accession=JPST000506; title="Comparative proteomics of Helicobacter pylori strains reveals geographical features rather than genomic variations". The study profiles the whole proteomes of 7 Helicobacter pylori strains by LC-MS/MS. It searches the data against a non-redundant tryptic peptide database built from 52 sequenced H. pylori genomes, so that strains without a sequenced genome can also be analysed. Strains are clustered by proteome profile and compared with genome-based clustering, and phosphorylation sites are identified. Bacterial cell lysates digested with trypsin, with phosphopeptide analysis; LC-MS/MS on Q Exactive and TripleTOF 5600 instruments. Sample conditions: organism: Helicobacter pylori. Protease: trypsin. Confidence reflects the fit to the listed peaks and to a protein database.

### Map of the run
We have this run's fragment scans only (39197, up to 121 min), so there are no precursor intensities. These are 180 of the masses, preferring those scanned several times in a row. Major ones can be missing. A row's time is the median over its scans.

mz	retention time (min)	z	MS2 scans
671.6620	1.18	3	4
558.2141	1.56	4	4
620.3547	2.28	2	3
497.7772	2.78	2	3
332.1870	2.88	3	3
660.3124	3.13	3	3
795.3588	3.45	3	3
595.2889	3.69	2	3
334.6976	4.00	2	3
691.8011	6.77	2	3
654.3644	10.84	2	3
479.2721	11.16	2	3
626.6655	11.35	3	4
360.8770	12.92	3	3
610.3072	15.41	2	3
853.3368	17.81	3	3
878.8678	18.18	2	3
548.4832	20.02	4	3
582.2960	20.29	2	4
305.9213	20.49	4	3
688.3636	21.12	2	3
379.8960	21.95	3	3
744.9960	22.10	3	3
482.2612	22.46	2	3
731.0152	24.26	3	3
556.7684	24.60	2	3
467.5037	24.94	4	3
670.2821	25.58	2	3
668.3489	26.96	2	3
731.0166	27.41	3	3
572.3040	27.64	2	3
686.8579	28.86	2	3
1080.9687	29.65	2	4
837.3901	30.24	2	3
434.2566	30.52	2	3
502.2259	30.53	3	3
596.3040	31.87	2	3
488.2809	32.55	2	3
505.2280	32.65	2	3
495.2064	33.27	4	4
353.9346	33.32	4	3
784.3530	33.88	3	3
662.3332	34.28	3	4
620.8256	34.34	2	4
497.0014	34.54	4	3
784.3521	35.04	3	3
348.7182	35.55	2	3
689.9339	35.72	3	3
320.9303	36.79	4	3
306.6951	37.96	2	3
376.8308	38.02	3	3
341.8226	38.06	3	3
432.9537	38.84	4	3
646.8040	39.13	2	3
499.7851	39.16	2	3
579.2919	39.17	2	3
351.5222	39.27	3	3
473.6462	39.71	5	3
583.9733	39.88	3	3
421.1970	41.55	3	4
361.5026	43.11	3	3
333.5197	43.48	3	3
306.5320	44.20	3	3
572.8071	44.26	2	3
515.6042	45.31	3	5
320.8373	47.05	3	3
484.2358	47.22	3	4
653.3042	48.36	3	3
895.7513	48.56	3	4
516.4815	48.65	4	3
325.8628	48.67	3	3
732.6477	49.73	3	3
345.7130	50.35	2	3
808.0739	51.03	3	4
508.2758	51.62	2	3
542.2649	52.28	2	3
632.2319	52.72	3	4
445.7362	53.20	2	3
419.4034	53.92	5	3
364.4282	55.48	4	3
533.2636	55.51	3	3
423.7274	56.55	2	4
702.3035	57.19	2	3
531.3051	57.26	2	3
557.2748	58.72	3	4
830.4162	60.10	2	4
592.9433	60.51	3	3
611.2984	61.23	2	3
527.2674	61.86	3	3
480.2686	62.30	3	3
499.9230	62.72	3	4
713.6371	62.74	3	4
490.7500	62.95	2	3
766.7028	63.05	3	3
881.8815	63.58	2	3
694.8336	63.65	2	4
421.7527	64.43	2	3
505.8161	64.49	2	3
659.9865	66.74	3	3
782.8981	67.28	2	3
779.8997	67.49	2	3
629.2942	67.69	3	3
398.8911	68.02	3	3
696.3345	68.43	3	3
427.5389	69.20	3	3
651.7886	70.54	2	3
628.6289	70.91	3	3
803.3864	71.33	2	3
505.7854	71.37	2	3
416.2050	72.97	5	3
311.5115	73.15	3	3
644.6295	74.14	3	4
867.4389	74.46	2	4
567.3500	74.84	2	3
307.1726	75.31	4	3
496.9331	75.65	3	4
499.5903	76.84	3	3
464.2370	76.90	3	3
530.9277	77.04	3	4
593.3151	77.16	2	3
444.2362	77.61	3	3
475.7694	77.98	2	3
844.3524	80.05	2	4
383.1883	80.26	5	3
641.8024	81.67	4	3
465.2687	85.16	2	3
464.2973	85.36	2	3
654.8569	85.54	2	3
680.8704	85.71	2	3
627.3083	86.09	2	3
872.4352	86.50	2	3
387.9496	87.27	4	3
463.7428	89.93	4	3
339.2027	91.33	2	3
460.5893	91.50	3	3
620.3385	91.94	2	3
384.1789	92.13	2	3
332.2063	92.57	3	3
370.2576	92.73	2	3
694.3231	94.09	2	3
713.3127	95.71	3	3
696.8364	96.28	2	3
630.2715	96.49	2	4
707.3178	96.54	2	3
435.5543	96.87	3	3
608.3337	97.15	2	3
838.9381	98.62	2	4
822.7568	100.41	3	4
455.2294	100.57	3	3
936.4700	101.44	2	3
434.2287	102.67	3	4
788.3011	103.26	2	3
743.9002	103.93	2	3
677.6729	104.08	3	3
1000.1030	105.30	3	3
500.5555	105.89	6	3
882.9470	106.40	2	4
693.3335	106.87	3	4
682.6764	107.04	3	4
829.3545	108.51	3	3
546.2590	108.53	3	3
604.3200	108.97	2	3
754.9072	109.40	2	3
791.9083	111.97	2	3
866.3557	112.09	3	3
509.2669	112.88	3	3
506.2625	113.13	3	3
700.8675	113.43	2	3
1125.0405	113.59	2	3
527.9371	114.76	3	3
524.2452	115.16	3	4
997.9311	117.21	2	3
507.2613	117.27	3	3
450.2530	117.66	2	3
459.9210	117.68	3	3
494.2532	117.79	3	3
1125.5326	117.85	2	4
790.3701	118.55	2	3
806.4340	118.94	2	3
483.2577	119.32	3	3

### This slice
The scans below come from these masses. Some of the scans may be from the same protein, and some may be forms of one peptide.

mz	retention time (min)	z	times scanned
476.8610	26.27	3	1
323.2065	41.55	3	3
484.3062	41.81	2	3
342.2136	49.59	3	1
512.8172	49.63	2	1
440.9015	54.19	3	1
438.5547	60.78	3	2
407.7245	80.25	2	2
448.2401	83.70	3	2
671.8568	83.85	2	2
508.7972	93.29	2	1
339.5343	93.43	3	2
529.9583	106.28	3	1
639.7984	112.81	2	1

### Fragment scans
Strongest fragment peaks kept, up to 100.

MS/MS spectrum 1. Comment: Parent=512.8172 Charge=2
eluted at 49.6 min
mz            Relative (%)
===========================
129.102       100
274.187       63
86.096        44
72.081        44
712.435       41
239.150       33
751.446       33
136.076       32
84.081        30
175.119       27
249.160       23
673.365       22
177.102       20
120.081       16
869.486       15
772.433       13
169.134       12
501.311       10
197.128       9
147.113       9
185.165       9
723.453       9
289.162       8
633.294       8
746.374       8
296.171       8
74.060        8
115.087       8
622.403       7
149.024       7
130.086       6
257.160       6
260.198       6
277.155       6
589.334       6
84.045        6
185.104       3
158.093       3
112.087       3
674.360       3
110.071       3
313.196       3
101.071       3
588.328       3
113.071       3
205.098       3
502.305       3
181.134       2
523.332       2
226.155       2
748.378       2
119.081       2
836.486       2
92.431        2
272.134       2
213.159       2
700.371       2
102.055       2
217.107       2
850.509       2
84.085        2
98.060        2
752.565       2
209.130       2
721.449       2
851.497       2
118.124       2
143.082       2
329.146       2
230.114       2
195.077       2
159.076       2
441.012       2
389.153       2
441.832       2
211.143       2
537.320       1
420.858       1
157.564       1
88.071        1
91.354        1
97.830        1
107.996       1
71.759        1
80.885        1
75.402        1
Interpreted peaks: 175.119 y1 +R | 274.187 y2 +V | 712.435 y6 | 313.196 b2 +(cam)-VR | 523.332 b4 +PL | 622.403 b5 +V | 751.446 b6 +E | 850.509 b7 +V | 158.093 y1-NH3 | 257.160 y2-NH3 | 296.171 b2-NH3 | 129.102 a1 | 723.453 a6 | 185.165 int(LV-CO) | 211.143 int(PL) | 213.159 int(LV) | 72.081 imm(V) | 84.045 imm(E-H2O) | 86.096 imm(L/I) | 102.055 imm(E) | 112.087 imm(R-NH3)
Candidate peptides:
- (cam)-VRPLVEVR: 50%

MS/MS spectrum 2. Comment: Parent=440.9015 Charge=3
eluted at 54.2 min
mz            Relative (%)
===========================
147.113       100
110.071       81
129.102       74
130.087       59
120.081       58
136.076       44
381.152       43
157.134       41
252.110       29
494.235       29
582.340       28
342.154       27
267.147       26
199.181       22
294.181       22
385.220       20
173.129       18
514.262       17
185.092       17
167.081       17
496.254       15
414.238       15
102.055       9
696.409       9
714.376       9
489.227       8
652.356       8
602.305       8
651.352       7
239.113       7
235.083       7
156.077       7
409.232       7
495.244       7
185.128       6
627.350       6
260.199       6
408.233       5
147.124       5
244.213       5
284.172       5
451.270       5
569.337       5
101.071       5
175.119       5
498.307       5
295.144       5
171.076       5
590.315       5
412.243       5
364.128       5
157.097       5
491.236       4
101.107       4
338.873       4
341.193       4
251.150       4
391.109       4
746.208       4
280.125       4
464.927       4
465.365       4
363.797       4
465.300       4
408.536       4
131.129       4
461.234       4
Interpreted peaks: 147.113 y1 +K | 284.172 y2 +H | 385.220 y3 +T | 514.262 y4 +E | 627.350 y5 +L | 714.376 y6 +S | 414.238 y7^2 +L | 252.110 b2 +NH | 381.152 b3 +E | 494.235 b4 +I | 129.102 y1-H2O | 130.087 y1-NH3 | 267.147 y2-NH3 | 496.254 y4-H2O | 235.083 b2-NH3 | 364.128 b3-NH3 | 239.113 int(TH) | 101.107 imm(K) | 102.055 imm(E) | 110.071 imm(H)
Candidate peptides:
- NHEILSLETHK: 99%

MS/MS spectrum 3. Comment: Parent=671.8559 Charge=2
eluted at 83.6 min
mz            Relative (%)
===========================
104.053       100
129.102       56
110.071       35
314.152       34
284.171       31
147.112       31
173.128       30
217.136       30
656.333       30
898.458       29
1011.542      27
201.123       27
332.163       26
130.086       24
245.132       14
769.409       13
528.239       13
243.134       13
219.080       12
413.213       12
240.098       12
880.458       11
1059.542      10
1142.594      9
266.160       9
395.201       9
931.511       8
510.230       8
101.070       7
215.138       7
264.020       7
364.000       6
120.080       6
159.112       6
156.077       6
Interpreted peaks: 147.112 y1 +K | 284.171 y2 +H | 413.213 y3 +E | 528.239 y4 +D | 656.333 y5 +K | 769.409 y6 +I | 898.458 y7 +E | 1011.542 y8 +L | 1142.594 y9 +M | 201.123 b2 +LS | 332.163 b3 +M | 1059.542 b9 | 129.102 y1-H2O | 130.086 y1-NH3 | 266.160 y2-H2O | 395.201 y3-H2O | 510.230 y4-H2O | 880.458 y7-H2O | 314.152 b3-H2O | 173.128 a2 | 215.138 int(LE-CO) | 217.136 int(ML-CO) | 219.080 int(SM) | 243.134 int(LE) | 245.132 int(ML) | 104.053 imm(M) | 110.071 imm(H)
Candidate peptides:
- LSMLEIKDEHK: 99%

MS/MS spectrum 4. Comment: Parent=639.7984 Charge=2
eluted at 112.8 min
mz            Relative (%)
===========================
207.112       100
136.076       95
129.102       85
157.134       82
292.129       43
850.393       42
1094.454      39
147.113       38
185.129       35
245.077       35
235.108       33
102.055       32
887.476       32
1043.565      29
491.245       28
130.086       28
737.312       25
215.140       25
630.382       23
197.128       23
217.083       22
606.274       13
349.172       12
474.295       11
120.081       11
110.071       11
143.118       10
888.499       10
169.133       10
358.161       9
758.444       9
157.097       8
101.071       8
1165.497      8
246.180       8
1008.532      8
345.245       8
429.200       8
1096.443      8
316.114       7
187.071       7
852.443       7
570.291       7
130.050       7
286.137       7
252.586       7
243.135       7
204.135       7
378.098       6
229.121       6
Interpreted peaks: 147.113 y1 +K | 349.172 y3 +SD | 491.245 y5 +AA | 606.274 y6 +D | 737.312 y7 +M | 850.393 y8 +L | 1094.454 y10 +N(deam)E | 1165.497 y11 +A | 185.129 b2 +LA | 429.200 b4 +N(deam)E | 129.102 y1-H2O | 130.086 y1-NH3 | 157.134 a2 | 316.114 int(AN(deam)E) | 358.161 int(N(deam)EL) | 102.055 imm(E)
Candidate peptides:
- LAN(deam)ELMDAASDK: 98%

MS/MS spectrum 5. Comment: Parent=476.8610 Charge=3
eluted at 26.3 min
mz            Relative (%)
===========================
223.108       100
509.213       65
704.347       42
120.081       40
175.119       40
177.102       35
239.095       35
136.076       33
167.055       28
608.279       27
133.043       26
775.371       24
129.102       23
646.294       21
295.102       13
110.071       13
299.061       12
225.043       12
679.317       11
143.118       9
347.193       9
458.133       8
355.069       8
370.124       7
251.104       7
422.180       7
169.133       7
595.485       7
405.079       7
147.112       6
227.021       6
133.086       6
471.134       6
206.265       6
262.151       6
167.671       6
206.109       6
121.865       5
Interpreted peaks: 175.119 y1 +R | 262.151 y2 +S | 422.180 y3 +C(cam) | 509.213 y4 +S | 608.279 y5 +V | 679.317 y6 +A | 458.133 b4-NH3 | 133.043 imm(C(cam))
Candidate peptides:
- QAC(cam)DMGSAVSC(cam)SR: 99%

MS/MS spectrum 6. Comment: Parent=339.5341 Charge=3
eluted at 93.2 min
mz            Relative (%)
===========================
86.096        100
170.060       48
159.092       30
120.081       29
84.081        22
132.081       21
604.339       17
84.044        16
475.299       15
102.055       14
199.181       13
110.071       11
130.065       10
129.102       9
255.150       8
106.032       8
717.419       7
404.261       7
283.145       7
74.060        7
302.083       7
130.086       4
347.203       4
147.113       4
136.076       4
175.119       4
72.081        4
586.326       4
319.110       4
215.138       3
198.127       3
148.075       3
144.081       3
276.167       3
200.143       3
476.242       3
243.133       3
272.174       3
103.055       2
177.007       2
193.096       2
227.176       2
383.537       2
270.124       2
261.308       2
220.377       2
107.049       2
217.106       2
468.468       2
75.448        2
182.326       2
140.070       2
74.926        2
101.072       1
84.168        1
Interpreted peaks: 147.113 y1 +K | 74.060 y1^2 | 404.261 y3 +TR | 475.299 y4 +A | 604.339 y5 +E | 717.419 y6 +L | 129.102 y1-H2O | 130.086 y1-NH3 | 586.326 y5-H2O | 272.174 a2 | 199.181 int(IL-CO) | 215.138 int(LE-CO) | 227.176 int(IL) | 243.133 int(LE) | 84.044 imm(E-H2O) | 84.081 imm(K-NH3) | 86.096 imm(L/I) | 102.055 imm(E) | 159.092 imm(W)
Candidate peptides:
- WILEATRK: 98%

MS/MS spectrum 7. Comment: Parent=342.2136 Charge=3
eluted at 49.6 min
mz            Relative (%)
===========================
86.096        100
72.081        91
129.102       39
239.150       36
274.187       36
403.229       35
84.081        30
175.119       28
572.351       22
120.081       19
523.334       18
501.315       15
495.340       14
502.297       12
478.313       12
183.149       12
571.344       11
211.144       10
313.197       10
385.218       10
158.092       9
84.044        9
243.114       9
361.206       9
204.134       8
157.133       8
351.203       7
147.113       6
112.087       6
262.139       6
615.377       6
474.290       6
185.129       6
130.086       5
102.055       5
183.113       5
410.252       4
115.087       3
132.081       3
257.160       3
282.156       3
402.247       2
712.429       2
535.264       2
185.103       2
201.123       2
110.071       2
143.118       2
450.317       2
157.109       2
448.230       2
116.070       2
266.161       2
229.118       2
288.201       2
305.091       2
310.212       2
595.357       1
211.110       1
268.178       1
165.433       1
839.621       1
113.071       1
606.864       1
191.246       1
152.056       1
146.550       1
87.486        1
Interpreted peaks: 175.119 y1 +R | 274.187 y2 +V | 403.229 y3 +E | 502.297 y4 +V | 615.377 y5 +L | 712.429 y6 +P | 313.197 b2 +(cam)-VR | 410.252 b3 +P | 523.334 b4 +L | 157.109 y1-H2O | 158.092 y1-NH3 | 257.160 y2-NH3 | 385.218 y3-H2O | 129.102 a1 | 495.340 a4 | 183.149 int(PL-CO) | 201.123 int(VE-CO) | 211.144 int(PL) | 229.118 int(VE) | 310.212 int(PLV) | 72.081 imm(V) | 84.044 imm(E-H2O) | 86.096 imm(L/I) | 102.055 imm(E) | 112.087 imm(R-NH3)
Candidate peptides:
- (cam)-VRPLVEVR: 70%

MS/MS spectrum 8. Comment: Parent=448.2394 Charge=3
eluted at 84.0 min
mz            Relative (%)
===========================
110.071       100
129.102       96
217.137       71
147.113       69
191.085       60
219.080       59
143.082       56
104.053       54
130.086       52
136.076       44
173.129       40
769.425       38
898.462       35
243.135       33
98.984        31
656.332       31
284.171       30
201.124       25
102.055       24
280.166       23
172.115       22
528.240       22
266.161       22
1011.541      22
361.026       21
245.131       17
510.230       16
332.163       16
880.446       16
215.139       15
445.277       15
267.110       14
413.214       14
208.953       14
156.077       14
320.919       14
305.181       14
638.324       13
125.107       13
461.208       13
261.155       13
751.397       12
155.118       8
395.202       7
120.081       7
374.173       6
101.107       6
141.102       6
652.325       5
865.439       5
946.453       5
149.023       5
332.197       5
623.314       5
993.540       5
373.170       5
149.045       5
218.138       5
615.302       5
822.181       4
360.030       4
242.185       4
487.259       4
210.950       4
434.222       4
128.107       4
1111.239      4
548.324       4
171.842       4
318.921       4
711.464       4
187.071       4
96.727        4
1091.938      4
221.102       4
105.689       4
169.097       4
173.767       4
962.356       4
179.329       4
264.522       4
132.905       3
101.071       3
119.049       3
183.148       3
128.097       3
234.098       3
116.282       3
Same neutral mass as scan 3, in a different charge state and at about the same time. Recurring here: scan 3's y1, y2, y3, y4, y5, y6, y7 and y8.
Interpreted peaks: 147.113 y1 +K | 284.171 y2 +H | 413.214 y3 +E | 528.240 y4 +D | 656.332 y5 +K | 769.425 y6 +I | 898.462 y7 +E | 1011.541 y8 +L | 615.302 y10^2 +SM | 201.124 b2 +LS | 332.163 b3 +M | 129.102 y1-H2O | 130.086 y1-NH3 | 266.161 y2-H2O | 395.202 y3-H2O | 510.230 y4-H2O | 638.324 y5-H2O | 751.397 y6-H2O | 880.446 y7-H2O | 993.540 y8-H2O | 173.129 a2 | 191.085 int(SM-CO) | 215.139 int(LE-CO) | 217.137 int(ML-CO) | 219.080 int(SM) | 242.185 int(IK) | 243.135 int(LE) | 245.131 int(ML) | 267.110 int(EH) | 373.170 int(KDE) | 374.173 int(MLE) | 461.208 int(SMLE) | 487.259 int(MLEI) | 101.107 imm(K) | 102.055 imm(E) | 104.053 imm(M) | 110.071 imm(H)
Candidate peptides:
- LSMLEIKDEHK: 99%

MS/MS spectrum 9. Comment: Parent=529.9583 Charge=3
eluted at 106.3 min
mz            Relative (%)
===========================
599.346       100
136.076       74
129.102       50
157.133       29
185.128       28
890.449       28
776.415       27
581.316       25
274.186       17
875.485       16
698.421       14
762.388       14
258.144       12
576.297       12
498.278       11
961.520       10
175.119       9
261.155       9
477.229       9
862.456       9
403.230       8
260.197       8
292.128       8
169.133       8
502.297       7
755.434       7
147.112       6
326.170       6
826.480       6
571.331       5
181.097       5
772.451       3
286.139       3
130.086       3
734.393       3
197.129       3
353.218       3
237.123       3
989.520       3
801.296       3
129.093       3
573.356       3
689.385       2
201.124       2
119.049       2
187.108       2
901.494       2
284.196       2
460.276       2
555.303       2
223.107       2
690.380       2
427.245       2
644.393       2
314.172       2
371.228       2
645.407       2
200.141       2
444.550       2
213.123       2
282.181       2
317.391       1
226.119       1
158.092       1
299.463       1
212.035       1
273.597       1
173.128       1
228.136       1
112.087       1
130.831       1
Interpreted peaks: 175.119 y1 +R | 274.186 y2 +V | 403.230 y3 +E | 502.297 y4 +V | 599.346 y5 +P | 698.421 y6 +V | 826.480 y7 +Q | 581.316 y10^2 +ATY | 427.245 b4 | 498.278 b5 +A | 762.388 b7 +TY | 890.449 b8 +Q | 989.520 b9 +V | 158.092 y1-NH3 | 734.393 a7 | 862.456 a8 | 961.520 a9 | 169.133 int(VP-CO) | 197.129 int(VP) | 200.141 int(QV-CO) | 228.136 int(QV) | 292.128 int(YQ) | 326.170 int(PVE) | 112.087 imm(R-NH3) | 136.076 imm(Y)
Candidate peptides:
- (cam)-RVGGATYQVPVEVR: 65%

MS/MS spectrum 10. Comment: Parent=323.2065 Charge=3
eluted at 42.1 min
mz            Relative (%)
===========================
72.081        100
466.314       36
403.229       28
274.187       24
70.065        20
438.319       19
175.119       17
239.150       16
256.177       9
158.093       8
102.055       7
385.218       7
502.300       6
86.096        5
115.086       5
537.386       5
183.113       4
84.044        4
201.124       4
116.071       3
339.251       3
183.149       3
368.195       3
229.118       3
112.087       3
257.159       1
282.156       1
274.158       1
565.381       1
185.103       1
Interpreted peaks: 175.119 y1 +R | 274.187 y2 +V | 403.229 y3 +E | 502.300 y4 +V | 256.177 b2 +VR | 466.314 b4 +PL | 565.381 b5 +V | 158.093 y1-NH3 | 257.159 y2-NH3 | 385.218 y3-H2O | 239.150 b2-NH3 | 438.319 a4 | 537.386 a5 | 201.124 int(VE-CO) | 229.118 int(VE) | 70.065 imm(P) | 72.081 imm(V) | 84.044 imm(E-H2O) | 86.096 imm(L/I) | 102.055 imm(E) | 112.087 imm(R-NH3)
Candidate peptides:
- VRPLVEVR: 99%

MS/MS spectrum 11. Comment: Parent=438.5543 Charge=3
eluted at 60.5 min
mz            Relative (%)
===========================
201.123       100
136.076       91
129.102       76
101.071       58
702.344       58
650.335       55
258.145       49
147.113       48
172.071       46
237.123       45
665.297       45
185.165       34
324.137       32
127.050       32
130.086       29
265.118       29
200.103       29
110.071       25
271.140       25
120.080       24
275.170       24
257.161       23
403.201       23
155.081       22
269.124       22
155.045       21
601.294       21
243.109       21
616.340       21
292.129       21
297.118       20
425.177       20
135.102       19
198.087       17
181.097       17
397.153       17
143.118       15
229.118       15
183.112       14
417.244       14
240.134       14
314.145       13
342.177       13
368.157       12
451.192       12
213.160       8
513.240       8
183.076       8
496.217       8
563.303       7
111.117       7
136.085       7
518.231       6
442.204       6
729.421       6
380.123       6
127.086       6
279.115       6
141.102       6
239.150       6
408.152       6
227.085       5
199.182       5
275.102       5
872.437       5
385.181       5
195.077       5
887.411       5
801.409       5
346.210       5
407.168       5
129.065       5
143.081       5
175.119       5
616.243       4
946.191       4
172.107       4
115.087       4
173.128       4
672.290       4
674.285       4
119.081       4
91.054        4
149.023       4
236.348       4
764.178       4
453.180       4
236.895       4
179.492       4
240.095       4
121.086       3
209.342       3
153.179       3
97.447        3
Interpreted peaks: 147.113 y1 +K | 275.170 y2 +Q | 601.294 y4 +YY | 702.344 y5 +T | 801.409 y6 +V | 172.071 b2 +GN | 243.109 b3 +A | 314.145 b4 +A | 442.204 b5 +Q | 513.240 b6 +A | 129.102 y1-H2O | 130.086 y1-NH3 | 257.161 y2-H2O | 258.145 y2-NH3 | 155.045 b2-NH3 | 297.118 b4-NH3 | 425.177 b5-NH3 | 496.217 b6-NH3 | 271.140 int(AAQ) | 342.177 int(AAQA) | 385.181 int(NAAQ) | 101.071 imm(Q) | 136.076 imm(Y)
Candidate peptides:
- GNAAQAVTYYQK: 99%

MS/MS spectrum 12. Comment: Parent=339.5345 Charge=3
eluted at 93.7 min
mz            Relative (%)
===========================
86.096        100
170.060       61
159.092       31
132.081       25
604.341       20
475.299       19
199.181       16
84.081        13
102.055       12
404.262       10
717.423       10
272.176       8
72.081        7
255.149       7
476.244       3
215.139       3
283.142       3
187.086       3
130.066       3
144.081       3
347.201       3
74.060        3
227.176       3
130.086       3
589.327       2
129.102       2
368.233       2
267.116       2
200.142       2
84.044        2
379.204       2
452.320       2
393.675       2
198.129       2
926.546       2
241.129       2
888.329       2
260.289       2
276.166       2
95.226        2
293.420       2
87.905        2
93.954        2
The same precursor as scan 6. The peaks in common include scan 6's y1^2, y3, y4, y5 and y6.
Interpreted peaks: 74.060 y1^2 +K | 404.262 y3 +TR | 475.299 y4 +A | 604.341 y5 +E | 717.423 y6 +L | 129.102 y1-H2O | 130.086 y1-NH3 | 272.176 a2 | 199.181 int(IL-CO) | 227.176 int(IL) | 84.044 imm(E-H2O) | 84.081 imm(K-NH3) | 86.096 imm(L/I) | 102.055 imm(E) | 159.092 imm(W)
Candidate peptides:
- WILEATRK: 99%

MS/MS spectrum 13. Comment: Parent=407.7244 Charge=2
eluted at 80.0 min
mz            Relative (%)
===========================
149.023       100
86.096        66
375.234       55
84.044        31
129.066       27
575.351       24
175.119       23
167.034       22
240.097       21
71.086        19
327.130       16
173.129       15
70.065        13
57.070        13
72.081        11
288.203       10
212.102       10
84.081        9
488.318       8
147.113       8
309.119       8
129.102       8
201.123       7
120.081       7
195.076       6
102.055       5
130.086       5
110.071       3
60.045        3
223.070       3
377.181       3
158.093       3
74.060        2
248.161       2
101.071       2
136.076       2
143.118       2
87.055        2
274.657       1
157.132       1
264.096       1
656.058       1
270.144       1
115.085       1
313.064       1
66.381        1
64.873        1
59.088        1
Interpreted peaks: 175.119 y1 +R | 288.203 y2 +I | 375.234 y3 +S | 488.318 y4 +L | 575.351 y5 +S | 240.097 b2 +(pyro)-QQ | 327.130 b3 +S | 158.093 y1-NH3 | 223.070 b2-NH3 | 309.119 b3-H2O | 84.044 a1 | 212.102 a2 | 173.129 int(SL-CO) | 201.123 int(SL) | 60.045 imm(S) | 86.096 imm(L/I) | 101.071 imm(Q)
Candidate peptides:
- (pyro)-QQSLSIR: 99%

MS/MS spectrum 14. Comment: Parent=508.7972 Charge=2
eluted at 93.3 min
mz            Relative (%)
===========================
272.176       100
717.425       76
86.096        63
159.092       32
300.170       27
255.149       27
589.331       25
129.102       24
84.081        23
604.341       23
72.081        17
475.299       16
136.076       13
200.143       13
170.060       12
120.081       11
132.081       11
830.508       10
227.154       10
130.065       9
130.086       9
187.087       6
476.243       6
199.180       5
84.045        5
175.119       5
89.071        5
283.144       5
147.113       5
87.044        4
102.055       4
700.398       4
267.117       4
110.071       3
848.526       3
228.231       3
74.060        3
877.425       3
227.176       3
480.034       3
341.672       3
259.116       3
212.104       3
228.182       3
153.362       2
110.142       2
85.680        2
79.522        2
The same neutral mass as scan 6, in a different charge state and at about the same time. Recurring here: that scan's y1, y4, y5 and y6.
Interpreted peaks: 147.113 y1 +K | 475.299 y4 +ATR | 604.341 y5 +E | 717.425 y6 +L | 830.508 y7 +I | 300.170 b2 +WI | 129.102 y1-H2O | 130.086 y1-NH3 | 700.398 y6-NH3 | 272.176 a2 | 199.180 int(IL-CO) | 227.176 int(IL) | 74.060 imm(T) | 84.045 imm(E-H2O) | 84.081 imm(K-NH3) | 86.096 imm(L/I) | 102.055 imm(E) | 159.092 imm(W)
Candidate peptides:
- WILEATRK: 99%

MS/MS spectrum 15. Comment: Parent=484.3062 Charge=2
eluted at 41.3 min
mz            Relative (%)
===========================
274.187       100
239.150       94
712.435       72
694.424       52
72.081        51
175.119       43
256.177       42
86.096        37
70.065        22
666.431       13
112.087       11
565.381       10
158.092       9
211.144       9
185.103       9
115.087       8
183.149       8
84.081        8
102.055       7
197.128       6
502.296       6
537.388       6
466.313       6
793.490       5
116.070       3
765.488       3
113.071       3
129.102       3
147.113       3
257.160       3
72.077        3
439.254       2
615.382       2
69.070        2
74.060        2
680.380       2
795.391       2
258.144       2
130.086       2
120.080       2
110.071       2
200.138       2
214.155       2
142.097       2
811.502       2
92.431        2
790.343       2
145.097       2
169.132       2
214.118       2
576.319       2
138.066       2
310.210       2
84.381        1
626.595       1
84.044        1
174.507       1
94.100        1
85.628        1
The same neutral mass as scan 10, in a different charge state. Recurring here: that scan's b2, b4, b5, y1, y2 and y4.
Interpreted peaks: 175.119 y1 +R | 274.187 y2 +V | 502.296 y4 +VE | 615.382 y5 +L | 712.435 y6 +P | 256.177 b2 +VR | 466.313 b4 +PL | 565.381 b5 +V | 694.424 b6 +E | 793.490 b7 +V | 158.092 y1-NH3 | 257.160 y2-NH3 | 239.150 b2-NH3 | 537.388 a5 | 666.431 a6 | 183.149 int(PL-CO) | 211.144 int(PL) | 310.210 int(PLV) | 439.254 int(PLVE) | 70.065 imm(P) | 72.081 imm(V) | 84.044 imm(E-H2O) | 86.096 imm(L/I) | 102.055 imm(E) | 112.087 imm(R-NH3)
Candidate peptides:
- VRPLVEVR: 99%

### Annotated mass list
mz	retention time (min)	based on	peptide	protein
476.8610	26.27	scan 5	QAC(cam)DMGSAVSC(cam)SR	hcpE
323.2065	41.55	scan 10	VRPLVEVR	rpsG
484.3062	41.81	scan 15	VRPLVEVR	rpsG
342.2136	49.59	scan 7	(cam)-VRPLVEVR (uncertain)	rpsG, if the peptide is right
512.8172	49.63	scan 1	(cam)-VRPLVEVR (only a guess)	rpsG, if the peptide is right
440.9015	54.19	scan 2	NHEILSLETHK	Bifunctional diaminohydroxyphosphoribosylaminopyrimidine deaminase/5-amino-6-(5-phosphoribosylamino)uracil reductase (A0ABD6HHX0)
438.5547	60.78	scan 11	GNAAQAVTYYQK	a variant or close relative of hcpE
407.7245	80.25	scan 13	(pyro)-QQSLSIR	rpsG
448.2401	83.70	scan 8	LSMLEIKDEHK	gatC
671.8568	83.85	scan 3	LSMLEIKDEHK	gatC
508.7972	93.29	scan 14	WILEATRK	rpsG
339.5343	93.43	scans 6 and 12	WILEATRK	rpsG
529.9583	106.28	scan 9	(cam)-RVGGATYQVPVEVR (uncertain)	rpsG, if the peptide is right
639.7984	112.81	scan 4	LAN(deam)ELMDAASDK	rpsG

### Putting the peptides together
- Scans 4, 6, 10, 12, 13, 14 and 15: 4 peptides of Small ribosomal subunit protein uS7 (rpsG, P66609). These scans cover residues 68-75, 95-109 and 119-130 of its 155 residues. Scans 1, 7 and 9 may belong here too.
- Scans 5 and 11: 2 peptides of Putative beta-lactamase HcpE (hcpE, O25021) or of its close relatives.